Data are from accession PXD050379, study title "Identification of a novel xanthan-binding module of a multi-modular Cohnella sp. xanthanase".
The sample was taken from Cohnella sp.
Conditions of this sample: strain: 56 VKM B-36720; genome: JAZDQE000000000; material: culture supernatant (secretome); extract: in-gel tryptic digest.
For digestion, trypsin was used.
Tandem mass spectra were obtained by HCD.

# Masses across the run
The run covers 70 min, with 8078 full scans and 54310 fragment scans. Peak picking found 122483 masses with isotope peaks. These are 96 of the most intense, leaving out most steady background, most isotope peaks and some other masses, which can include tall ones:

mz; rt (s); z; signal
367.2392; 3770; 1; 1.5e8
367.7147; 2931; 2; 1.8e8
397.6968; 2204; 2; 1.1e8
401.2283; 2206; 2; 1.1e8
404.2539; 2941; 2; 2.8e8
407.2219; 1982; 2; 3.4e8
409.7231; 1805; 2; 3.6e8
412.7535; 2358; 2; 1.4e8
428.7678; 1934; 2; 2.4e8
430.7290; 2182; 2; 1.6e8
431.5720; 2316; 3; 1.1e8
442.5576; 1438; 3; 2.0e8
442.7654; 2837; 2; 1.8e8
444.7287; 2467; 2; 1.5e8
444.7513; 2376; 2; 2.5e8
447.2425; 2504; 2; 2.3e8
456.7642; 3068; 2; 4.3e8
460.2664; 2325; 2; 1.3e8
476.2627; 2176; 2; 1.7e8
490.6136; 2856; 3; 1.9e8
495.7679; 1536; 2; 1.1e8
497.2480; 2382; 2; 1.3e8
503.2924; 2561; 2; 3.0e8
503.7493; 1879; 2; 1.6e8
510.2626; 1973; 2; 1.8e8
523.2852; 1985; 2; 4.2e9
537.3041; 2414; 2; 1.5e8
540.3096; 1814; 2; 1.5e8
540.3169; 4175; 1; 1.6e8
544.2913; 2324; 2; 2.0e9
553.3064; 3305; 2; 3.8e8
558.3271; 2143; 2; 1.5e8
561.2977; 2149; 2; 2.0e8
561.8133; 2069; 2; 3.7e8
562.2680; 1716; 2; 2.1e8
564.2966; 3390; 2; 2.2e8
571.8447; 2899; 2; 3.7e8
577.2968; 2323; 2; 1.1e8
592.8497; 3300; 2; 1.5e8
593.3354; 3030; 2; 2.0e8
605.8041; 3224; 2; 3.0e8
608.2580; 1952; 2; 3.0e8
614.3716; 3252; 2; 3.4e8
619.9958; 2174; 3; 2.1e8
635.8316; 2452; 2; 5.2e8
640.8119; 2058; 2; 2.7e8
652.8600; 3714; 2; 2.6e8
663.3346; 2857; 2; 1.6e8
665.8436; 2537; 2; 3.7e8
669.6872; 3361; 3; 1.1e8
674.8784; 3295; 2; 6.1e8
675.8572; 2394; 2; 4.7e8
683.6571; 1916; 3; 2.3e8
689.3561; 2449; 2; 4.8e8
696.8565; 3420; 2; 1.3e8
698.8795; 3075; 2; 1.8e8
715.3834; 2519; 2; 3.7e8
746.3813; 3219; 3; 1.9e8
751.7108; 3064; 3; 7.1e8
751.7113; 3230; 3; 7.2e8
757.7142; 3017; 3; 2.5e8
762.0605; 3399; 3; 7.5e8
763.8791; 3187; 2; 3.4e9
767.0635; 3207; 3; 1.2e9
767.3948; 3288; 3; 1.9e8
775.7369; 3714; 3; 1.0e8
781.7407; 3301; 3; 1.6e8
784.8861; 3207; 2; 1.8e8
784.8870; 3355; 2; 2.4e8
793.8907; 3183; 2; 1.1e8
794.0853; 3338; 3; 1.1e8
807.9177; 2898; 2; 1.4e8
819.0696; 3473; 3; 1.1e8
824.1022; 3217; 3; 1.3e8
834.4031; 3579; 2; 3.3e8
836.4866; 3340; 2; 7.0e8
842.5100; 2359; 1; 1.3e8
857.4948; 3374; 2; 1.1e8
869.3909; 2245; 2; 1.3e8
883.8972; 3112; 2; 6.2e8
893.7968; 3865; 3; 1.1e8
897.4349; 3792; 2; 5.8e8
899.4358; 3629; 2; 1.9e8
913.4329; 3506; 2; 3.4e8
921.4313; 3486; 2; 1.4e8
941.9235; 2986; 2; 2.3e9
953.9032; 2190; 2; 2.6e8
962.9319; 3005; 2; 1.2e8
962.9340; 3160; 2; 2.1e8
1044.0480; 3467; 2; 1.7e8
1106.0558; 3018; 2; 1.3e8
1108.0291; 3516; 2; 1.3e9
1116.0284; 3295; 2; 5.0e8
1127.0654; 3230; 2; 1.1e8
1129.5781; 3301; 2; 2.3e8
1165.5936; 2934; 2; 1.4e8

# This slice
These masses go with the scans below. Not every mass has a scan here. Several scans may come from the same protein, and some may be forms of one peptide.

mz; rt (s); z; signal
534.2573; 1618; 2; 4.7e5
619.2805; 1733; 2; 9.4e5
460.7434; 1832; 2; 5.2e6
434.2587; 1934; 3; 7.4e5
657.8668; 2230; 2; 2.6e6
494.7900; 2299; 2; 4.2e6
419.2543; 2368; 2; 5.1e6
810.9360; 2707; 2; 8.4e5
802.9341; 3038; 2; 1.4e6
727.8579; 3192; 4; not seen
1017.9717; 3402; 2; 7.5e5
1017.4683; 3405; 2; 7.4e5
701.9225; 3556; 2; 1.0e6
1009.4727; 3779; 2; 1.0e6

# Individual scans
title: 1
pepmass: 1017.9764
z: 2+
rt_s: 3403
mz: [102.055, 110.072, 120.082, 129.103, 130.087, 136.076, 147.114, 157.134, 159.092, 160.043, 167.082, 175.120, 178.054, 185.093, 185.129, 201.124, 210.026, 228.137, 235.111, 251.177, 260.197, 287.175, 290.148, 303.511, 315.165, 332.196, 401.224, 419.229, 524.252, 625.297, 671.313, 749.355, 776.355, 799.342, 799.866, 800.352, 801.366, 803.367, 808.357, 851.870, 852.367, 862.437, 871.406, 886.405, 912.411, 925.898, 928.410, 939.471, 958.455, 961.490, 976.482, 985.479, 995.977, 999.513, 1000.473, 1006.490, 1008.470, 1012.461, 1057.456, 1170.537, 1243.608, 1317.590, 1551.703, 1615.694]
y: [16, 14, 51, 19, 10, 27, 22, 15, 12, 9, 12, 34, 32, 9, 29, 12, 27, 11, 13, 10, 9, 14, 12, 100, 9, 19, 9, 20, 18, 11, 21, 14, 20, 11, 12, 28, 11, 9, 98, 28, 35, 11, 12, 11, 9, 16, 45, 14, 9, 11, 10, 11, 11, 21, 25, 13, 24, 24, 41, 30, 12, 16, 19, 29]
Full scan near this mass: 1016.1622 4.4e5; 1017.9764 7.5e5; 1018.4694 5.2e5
Fragment matches: Imm-E at 102.055, Imm-F at 120.082, a2 at 157.134, internal SP-H2O at 167.082, y1 at 175.120, internal SP at 185.093, b2 at 185.129, y2 at 290.148, b3 at 332.196, b4-H2O at 401.224, b4 at 419.229, y4 at 524.252, y5 at 671.313, y14-CH4SO++ at 776.355, y14-H2O++ at 799.342, y6 at 800.352, y14++ at 808.357, y15++ at 851.870, y15++ 13C at 852.367, y7 at 871.406, y8 at 928.410, parent-H2O++ at 1008.470, y9 at 1057.456, y10 at 1170.537, y11 at 1317.590, y14-CH4SO at 1551.703, y14 at 1615.694
What it could be:
#1 LAFSPSNM(ox)LEGAEFSFDR at M+1 | 99%
Source protein: catalase (DFP98_13060, A0A3D9IFL3, Cohnella phaseoli)

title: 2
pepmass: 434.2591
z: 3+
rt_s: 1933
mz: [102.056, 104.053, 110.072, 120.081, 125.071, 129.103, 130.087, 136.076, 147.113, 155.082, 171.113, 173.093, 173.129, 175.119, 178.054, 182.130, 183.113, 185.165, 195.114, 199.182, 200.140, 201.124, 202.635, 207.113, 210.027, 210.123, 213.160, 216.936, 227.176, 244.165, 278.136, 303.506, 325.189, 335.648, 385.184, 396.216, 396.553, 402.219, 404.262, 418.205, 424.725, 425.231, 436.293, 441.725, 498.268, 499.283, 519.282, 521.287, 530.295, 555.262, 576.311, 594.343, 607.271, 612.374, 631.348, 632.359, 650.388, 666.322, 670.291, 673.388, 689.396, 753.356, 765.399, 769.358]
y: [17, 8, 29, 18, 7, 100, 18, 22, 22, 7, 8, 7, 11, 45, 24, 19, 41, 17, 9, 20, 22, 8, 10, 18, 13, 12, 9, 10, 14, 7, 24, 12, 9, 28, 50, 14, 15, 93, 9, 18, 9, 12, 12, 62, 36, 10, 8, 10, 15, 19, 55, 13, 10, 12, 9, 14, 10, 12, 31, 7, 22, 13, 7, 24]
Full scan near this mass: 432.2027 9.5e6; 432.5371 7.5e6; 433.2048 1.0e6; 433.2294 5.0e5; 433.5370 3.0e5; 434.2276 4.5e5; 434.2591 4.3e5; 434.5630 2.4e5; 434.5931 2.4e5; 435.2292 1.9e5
Fragment matches: Imm-E at 102.056, y1 at 175.119, y3++ at 202.635, y3 at 404.262, y10-H2O++ at 521.287, y10++ at 530.295, y5 at 576.311, y11++ at 594.343, b6 at 612.374, y6 at 689.396
What it could be:
#1 LKEAGLLGDTKR | 99%
Source protein: Ribonuclease J (rnj, A0ABT6TJX5, Cohnella hashimotonis)

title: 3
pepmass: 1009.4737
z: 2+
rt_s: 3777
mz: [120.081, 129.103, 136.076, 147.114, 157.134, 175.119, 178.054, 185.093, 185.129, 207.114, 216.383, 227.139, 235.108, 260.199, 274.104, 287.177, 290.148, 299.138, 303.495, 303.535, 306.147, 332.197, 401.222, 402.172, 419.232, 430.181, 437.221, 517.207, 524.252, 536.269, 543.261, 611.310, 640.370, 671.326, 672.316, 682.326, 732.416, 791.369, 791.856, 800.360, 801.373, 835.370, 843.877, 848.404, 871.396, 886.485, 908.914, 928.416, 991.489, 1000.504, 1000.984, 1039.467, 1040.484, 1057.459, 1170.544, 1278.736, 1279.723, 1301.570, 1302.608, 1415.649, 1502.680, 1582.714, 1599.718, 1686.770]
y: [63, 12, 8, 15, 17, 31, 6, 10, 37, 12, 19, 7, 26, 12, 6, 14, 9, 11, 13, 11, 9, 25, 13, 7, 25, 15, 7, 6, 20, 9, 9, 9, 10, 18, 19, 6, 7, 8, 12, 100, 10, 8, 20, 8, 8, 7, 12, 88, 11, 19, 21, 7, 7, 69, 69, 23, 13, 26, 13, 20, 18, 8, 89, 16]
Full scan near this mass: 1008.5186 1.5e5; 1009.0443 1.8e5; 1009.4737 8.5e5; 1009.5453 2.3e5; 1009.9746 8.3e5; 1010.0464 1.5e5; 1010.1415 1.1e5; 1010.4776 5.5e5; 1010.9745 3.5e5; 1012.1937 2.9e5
Fragment matches: Imm-F at 120.081, a2 at 157.134, y1 at 175.119, internal SP at 185.093, b2 at 185.129, internal FS-CO at 207.114, internal FS at 235.108, y2 at 290.148, internal PSN at 299.138, internal AFS at 306.147, b3 at 332.197, b4-H2O at 401.222, b4 at 419.232, y3 at 437.221, y4 at 524.252, internal PSNML at 543.261, y5 at 671.326, y14-H2O++ at 791.369, y14-NH3++ at 791.856, y6 at 800.360, y15-NH3++ at 835.370, y15++ at 843.877, b8 at 848.404, y7 at 871.396, y16-NH3++ at 908.914, y8 at 928.416, y9-H2O at 1039.467, y9 at 1057.459, y10 at 1170.544, y11 at 1301.570, y12 at 1415.649, y13 at 1502.680, y14-NH3 at 1582.714, y14 at 1599.718, y15 at 1686.770
What it could be:
#1 LAFSPSNMLEGAEFSFDR | 99%
Source protein: catalase (DFP98_13060, A0A3D9IFL3, Cohnella phaseoli)

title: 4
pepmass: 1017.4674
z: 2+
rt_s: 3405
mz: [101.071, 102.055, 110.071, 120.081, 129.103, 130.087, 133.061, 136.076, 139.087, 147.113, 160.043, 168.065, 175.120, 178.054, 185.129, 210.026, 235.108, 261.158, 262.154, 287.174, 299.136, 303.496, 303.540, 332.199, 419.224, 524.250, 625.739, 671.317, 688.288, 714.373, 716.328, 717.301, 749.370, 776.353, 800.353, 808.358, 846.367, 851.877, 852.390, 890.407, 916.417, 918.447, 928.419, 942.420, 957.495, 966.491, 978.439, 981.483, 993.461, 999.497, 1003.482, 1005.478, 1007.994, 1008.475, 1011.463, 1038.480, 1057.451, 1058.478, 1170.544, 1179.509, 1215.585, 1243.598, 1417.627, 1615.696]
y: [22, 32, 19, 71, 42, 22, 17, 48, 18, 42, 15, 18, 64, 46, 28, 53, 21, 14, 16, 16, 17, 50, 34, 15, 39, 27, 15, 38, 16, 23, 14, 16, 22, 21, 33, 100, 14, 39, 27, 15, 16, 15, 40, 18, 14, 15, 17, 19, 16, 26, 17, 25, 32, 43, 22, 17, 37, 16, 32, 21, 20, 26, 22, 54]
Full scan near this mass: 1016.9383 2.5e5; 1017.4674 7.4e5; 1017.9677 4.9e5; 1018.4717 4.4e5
Against scan 3, this peptide measures about 15.99 Da heavier. Recurring here: scan 3's b4, y1, y4, y5, y6, y8, y9 and y10. Shifted by that mass, divided by the ion's charge: that scan's y14 to 1615.696, y15++ to 851.877.
Fragment matches: Imm-E at 102.055, Imm-F at 120.081, y1 at 175.120, b2 at 185.129, internal PSN at 299.136, b3 at 332.199, b4 at 419.224, y4 at 524.250, y5 at 671.317, y12++ at 716.328, y6 at 800.353, y14++ at 808.358, y15++ at 851.877, y16-H2O++ at 916.417, y8 at 928.419, parent-H2O++ at 1008.475, y9 at 1057.451, y10 at 1170.544, y14 at 1615.696
What it could be:
#1 LAFSPSNM(ox)LEGAEFSFDR | 99%
Source protein: catalase (DFP98_13060, A0A3D9IFL3, Cohnella phaseoli)

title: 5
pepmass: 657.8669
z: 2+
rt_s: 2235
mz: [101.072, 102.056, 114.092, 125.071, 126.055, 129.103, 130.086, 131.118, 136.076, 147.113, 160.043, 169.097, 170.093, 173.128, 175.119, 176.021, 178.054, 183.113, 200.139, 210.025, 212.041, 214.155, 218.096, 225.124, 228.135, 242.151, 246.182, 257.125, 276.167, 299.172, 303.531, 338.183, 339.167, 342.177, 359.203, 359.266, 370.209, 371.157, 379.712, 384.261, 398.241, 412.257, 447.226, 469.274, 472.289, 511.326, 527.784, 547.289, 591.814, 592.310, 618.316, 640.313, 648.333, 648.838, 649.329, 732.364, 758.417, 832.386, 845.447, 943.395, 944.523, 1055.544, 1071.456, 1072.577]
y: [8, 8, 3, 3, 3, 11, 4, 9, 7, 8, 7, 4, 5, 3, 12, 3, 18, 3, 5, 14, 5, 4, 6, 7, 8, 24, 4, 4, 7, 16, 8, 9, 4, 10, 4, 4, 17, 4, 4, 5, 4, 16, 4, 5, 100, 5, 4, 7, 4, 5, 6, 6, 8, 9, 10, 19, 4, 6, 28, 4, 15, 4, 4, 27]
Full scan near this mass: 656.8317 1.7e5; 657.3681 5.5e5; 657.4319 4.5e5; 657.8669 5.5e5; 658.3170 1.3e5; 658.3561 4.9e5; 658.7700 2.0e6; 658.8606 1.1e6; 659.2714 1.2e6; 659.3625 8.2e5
Fragment matches: Imm-Q at 101.072, Imm-E at 102.056, y1 at 175.119, a2 at 214.155, b2-NH3 at 225.124, b2 at 242.151, internal NAA at 257.125, y2 at 276.167, internal INA at 299.172, b3 at 370.209, internal VINA at 398.241, b4 at 469.274, y10-H2O++ at 527.784, y5 at 547.289, y11-H2O++ at 591.814, y11-NH3++ at 592.310, y6 at 618.316, y7 at 732.364, y8 at 845.447, y9 at 944.523, y10-NH3 at 1055.544, y10 at 1072.577
What it could be:
#1 IQQVINAAAETR at M+1 | 99%
Source protein: a variant or close relative of Ribonuclease J (rnj, A0ABT6TJX5, Cohnella hashimotonis)

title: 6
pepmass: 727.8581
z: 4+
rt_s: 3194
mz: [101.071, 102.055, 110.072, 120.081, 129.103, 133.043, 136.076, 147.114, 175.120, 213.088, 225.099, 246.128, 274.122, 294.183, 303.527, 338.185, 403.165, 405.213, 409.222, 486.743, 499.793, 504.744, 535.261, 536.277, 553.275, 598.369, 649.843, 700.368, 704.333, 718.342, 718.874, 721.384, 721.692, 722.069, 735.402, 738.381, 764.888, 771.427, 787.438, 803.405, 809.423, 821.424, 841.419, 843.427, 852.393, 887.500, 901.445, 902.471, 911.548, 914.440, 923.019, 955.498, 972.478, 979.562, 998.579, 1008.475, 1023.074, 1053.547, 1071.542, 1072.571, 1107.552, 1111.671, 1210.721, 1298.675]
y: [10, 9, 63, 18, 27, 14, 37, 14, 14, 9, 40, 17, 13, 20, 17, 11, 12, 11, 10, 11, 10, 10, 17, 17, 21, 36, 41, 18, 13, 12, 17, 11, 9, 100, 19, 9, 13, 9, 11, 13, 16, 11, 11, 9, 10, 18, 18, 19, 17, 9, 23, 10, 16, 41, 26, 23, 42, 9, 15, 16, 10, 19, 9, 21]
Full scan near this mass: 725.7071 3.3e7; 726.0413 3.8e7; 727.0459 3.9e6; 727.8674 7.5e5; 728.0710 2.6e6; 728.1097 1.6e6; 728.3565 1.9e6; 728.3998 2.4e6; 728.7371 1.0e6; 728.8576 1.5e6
Fragment matches: Imm-E at 102.055, Imm-H at 110.072, Imm-F at 120.081, y1-H2O at 129.103, Imm-C(cam) at 133.043, y1 at 147.114, y2 at 294.183, internal HSI at 338.185, internal C(cam)LE at 403.165, b10++ at 504.744, b5-H2O at 535.261, b5 at 553.275, y12++ at 649.843, y13++ at 700.368, y6 at 704.333, y14++ at 764.888, y7 at 803.405, y15++ at 821.424, b8 at 852.393, y16++ at 901.445, y8 at 902.471, b10 at 1008.475, b11 at 1107.552, y12 at 1298.675
What it could be:
#1 TNHSIPDSVGVC(cam)LETPE(me)GVVVHTGDFK | 65%
Source protein: Ribonuclease J (rnj, A0ABT6TJX5, Cohnella hashimotonis), if the peptide is right

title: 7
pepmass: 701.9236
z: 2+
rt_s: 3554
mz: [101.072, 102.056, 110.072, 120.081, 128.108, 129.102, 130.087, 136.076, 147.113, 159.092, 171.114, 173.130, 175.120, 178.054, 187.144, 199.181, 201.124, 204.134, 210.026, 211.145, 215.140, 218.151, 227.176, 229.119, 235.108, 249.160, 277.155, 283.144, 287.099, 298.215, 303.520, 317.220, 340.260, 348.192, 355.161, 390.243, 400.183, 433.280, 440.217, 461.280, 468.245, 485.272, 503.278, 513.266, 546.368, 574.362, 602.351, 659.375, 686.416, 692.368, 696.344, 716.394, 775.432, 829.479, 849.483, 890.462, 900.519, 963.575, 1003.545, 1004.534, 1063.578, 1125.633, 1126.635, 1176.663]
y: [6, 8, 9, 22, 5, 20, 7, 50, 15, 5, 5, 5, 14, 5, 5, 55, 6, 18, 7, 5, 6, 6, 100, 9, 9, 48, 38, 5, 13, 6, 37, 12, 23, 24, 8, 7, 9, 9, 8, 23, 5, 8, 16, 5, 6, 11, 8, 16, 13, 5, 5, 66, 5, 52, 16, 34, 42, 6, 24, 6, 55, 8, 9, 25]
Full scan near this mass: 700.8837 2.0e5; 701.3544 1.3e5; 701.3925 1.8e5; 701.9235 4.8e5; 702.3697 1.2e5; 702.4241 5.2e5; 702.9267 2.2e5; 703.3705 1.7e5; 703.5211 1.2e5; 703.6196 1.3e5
Fragment matches: Imm-E at 102.056, y1-H2O at 129.102, y1-NH3 at 130.087, Imm-Y at 136.076, y1 at 147.113, internal LG at 171.114, a2 at 199.181, y2 at 204.134, b2 at 227.176, internal YA at 235.108, internal IY-CO at 249.160, internal IY at 277.155, y3 at 317.220, b3 at 340.260, internal IYA at 348.192, internal LIYA at 461.280, y5-H2O at 485.272, y5 at 503.278, a5 at 546.368, b5 at 574.362, y6 at 602.351, y7 at 659.375, y8 at 716.394, y9 at 829.479, y10 at 900.519, y11 at 1063.578, y12 at 1176.663
What it could be:
#1 LLIYALGGVGEIGK | 99%
Source protein: Ribonuclease J (rnj, A0ABT6TJX5, Cohnella hashimotonis)

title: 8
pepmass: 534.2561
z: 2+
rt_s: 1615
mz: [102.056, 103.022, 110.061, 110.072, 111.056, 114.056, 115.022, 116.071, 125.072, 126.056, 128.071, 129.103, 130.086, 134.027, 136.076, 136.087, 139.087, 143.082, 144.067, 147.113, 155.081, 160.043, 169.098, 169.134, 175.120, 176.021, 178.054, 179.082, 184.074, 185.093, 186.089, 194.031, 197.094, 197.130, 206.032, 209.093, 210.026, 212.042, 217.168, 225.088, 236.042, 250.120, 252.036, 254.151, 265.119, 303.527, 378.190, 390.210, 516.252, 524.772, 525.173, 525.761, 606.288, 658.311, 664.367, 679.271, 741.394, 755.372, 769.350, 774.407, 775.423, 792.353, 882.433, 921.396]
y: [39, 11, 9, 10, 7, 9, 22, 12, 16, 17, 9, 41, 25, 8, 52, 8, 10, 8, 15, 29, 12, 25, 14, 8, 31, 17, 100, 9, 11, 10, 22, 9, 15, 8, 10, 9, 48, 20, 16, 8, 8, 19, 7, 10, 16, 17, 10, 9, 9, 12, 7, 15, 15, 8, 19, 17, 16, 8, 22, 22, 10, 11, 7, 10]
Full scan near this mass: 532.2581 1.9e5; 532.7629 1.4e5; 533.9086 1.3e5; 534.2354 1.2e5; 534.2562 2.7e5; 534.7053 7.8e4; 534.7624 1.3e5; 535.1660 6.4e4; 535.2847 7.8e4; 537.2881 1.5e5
Fragment matches: Imm-Y at 136.076, y1 at 175.120, b2 at 186.089, y3 at 390.210, y5 at 606.288, y6 at 769.350, y7 at 882.433
What it could be:
#1 ANIYTDSQR | 90%
Source protein: catalase (DFP98_13060, A0A3D9IFL3, Cohnella phaseoli)

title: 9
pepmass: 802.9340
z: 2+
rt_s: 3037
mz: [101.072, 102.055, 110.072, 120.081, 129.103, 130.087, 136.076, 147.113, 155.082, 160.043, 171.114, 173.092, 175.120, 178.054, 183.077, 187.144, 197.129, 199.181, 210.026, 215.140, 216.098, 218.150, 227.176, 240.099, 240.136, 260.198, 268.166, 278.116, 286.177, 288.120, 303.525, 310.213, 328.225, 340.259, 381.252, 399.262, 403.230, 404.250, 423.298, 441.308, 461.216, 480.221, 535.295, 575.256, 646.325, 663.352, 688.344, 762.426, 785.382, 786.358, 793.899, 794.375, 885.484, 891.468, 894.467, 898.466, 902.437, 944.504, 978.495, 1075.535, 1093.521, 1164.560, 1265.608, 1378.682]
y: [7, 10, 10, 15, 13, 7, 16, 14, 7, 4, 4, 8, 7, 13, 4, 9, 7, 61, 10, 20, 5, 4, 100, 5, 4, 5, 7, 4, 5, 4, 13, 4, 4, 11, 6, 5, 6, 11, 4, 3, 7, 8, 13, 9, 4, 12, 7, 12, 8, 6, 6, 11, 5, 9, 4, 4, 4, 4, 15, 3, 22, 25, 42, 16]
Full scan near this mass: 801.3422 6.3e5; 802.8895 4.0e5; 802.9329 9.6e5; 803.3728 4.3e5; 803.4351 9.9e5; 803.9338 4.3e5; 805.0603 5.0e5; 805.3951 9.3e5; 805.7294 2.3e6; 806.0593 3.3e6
Fragment matches: Imm-Q at 101.072, Imm-E at 102.055, y1-H2O at 129.103, y1-NH3 at 130.087, y1 at 147.113, internal TA-H2O at 155.082, internal TA at 173.092, internal IT-CO at 187.144, internal IT-H2O at 197.129, a2 at 199.181, internal IT at 215.140, b2 at 227.176, y2 at 260.198, internal ITA-H2O at 268.166, internal ITA at 286.177, internal TAD at 288.120, internal LIT-H2O at 310.213, internal LIT at 328.225, b3 at 340.259, internal LITA at 399.262, y4 at 404.250, b4-H2O at 423.298, b4 at 441.308, y5 at 535.295, y6-NH3 at 646.325, y6 at 663.352, y7 at 762.426, y8 at 891.468, y9 at 978.495, y10 at 1093.521, y11 at 1164.560, y12 at 1265.608, y13 at 1378.682
What it could be:
#1 ILITADSEVQMGSIK | 99%
Source protein: Ribonuclease J (rnj, A0ABT6TJX5, Cohnella hashimotonis)

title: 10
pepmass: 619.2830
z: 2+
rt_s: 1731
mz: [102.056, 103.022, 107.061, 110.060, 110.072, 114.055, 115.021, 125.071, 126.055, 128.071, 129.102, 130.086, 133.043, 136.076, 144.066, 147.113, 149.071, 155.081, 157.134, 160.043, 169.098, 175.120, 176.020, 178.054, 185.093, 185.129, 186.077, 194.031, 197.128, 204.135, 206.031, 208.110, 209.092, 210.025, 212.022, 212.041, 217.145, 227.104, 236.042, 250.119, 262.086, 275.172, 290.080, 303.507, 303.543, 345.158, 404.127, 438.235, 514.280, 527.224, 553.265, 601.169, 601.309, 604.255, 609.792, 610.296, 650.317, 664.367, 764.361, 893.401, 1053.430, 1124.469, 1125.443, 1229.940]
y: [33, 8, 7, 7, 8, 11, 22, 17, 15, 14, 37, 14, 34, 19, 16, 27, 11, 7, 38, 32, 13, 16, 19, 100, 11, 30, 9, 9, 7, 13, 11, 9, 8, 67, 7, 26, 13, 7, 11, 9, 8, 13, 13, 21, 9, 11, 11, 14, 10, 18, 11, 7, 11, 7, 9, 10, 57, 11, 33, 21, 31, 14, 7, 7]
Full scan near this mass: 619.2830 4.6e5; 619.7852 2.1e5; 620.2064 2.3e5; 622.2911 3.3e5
Fragment matches: Imm-E at 102.056, y1-H2O at 129.102, y1-NH3 at 130.086, Imm-C(cam) at 133.043, Imm-Y at 136.076, y1 at 147.113, a2 at 157.134, b2 at 185.129, y2 at 204.135, y3 at 275.172, b3 at 345.158, internal C(cam)EN at 404.127, y4 at 438.235, y9++ at 527.224, y5 at 553.265, y6 at 650.317, y7 at 764.361, y8 at 893.401, y9 at 1053.430, y10 at 1124.469
What it could be:
#1 LAC(cam)ENPDYAGK | 99%
Source protein: catalase (DFP98_13060, A0A3D9IFL3, Cohnella phaseoli)

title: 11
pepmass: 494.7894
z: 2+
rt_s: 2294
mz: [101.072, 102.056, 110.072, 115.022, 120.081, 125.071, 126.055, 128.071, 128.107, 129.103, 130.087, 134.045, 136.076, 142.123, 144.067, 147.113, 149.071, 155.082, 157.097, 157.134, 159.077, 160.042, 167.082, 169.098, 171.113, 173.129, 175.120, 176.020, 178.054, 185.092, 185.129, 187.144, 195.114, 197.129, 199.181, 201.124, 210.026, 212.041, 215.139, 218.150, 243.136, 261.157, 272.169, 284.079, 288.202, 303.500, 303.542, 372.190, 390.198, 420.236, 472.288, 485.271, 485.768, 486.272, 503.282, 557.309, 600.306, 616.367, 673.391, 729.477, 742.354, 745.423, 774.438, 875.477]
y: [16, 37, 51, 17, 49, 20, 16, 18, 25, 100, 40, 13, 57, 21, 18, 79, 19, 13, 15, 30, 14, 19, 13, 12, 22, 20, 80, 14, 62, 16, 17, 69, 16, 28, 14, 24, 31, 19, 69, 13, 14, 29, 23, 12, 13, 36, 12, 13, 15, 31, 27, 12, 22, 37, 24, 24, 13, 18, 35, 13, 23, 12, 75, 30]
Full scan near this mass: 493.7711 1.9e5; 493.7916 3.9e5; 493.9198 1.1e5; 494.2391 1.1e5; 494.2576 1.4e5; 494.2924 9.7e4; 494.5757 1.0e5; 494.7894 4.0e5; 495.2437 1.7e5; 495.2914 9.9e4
Fragment matches: Imm-E at 102.056, y1-H2O at 129.103, y1-NH3 at 130.087, y1 at 147.113, a2 at 187.144, b2-H2O at 197.129, b2 at 215.139, y2 at 261.157, y3-H2O at 372.190, y3 at 390.198, y4-H2O at 485.271, parent-NH3++ at 486.272, y4 at 503.282, y5 at 616.367, y6 at 673.391, y7 at 774.438, y8 at 875.477
What it could be:
#1 LTTGLIENK | 99%
Source protein: Ribonuclease J (rnj, A0ABT6TJX5, Cohnella hashimotonis)

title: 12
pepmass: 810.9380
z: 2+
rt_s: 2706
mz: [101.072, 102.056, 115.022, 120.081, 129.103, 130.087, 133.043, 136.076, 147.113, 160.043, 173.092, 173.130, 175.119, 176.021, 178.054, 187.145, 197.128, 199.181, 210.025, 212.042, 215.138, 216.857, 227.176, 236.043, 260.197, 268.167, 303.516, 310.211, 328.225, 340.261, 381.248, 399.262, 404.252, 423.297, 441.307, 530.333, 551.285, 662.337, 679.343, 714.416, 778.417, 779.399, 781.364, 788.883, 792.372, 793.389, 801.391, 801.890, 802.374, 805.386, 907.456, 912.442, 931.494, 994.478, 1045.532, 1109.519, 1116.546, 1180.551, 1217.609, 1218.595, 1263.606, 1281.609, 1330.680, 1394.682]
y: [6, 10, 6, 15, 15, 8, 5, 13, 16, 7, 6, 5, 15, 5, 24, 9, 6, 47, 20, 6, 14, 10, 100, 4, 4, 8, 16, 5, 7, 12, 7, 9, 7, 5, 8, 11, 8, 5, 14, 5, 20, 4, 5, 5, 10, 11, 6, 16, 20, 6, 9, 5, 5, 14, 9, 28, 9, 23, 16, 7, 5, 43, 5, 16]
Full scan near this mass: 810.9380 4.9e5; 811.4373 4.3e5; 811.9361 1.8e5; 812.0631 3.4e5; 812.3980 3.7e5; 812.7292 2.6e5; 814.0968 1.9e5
Against scan 9, this peptide measures about 16.01 Da heavier. The peaks in common include scan 9's b2, b3, b4, y1, y2 and y4. Moved by the same mass: that scan's y6 to 679.343, y7 to 778.417, y8 to 907.456, y10 to 1109.519, y11 to 1180.551.
Fragment matches: Imm-Q at 101.072, Imm-E at 102.056, y1-H2O at 129.103, y1-NH3 at 130.087, y1 at 147.113, internal TA at 173.092, internal IT-CO at 187.145, internal IT-H2O at 197.128, a2 at 199.181, internal IT at 215.138, b2 at 227.176, y2 at 260.197, internal LIT-H2O at 310.211, internal LIT at 328.225, b3 at 340.261, internal LITA at 399.262, y4 at 404.252, b4-H2O at 423.297, b4 at 441.307, y5 at 551.285, y6 at 679.343, b7 at 714.416, y7 at 778.417, y8 at 907.456, y9 at 994.478, y10 at 1109.519, y11 at 1180.551, b11 at 1217.609, y12-H2O at 1263.606, y12 at 1281.609, y13-CH4SO at 1330.680, y13 at 1394.682
What it could be:
#1 ILITADSEVQM(ox)GSIK | 99%
Source protein: Ribonuclease J (rnj, A0ABT6TJX5, Cohnella hashimotonis)

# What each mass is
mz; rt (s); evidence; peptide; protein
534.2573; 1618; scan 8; ANIYTDSQR; catalase (A0A3D9IFL3)
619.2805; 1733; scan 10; LAC(cam)ENPDYAGK; catalase (A0A3D9IFL3)
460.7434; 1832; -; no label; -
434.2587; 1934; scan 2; LKEAGLLGDTKR; rnj
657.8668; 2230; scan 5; IQQVINAAAETR at M+1; a variant or close relative of rnj
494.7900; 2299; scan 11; LTTGLIENK; rnj
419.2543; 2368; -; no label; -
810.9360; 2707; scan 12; ILITADSEVQM(ox)GSIK; rnj
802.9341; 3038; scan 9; ILITADSEVQMGSIK; rnj
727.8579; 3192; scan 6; TNHSIPDSVGVC(cam)LETPE(me)GVVVHTGDFK (uncertain); rnj, if the peptide is right
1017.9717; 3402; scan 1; LAFSPSNM(ox)LEGAEFSFDR at M+1; catalase (A0A3D9IFL3)
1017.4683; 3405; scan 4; LAFSPSNM(ox)LEGAEFSFDR; catalase (A0A3D9IFL3)
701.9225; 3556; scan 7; LLIYALGGVGEIGK; rnj
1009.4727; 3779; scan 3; LAFSPSNMLEGAEFSFDR; catalase (A0A3D9IFL3)

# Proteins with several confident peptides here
- Scans 1, 3, 4, 8 and 10: 3 peptides of catalase (DFP98_13060, A0A3D9IFL3, Cohnella phaseoli). These scans cover residues 245-255, 324-341 and 347-355 of its 464 residues.
- Scans 2, 5, 7, 9, 11 and 12: 5 peptides of Ribonuclease J (rnj, A0ABT6TJX5, Cohnella hashimotonis) or of its close relatives. Scan 6 may belong here too.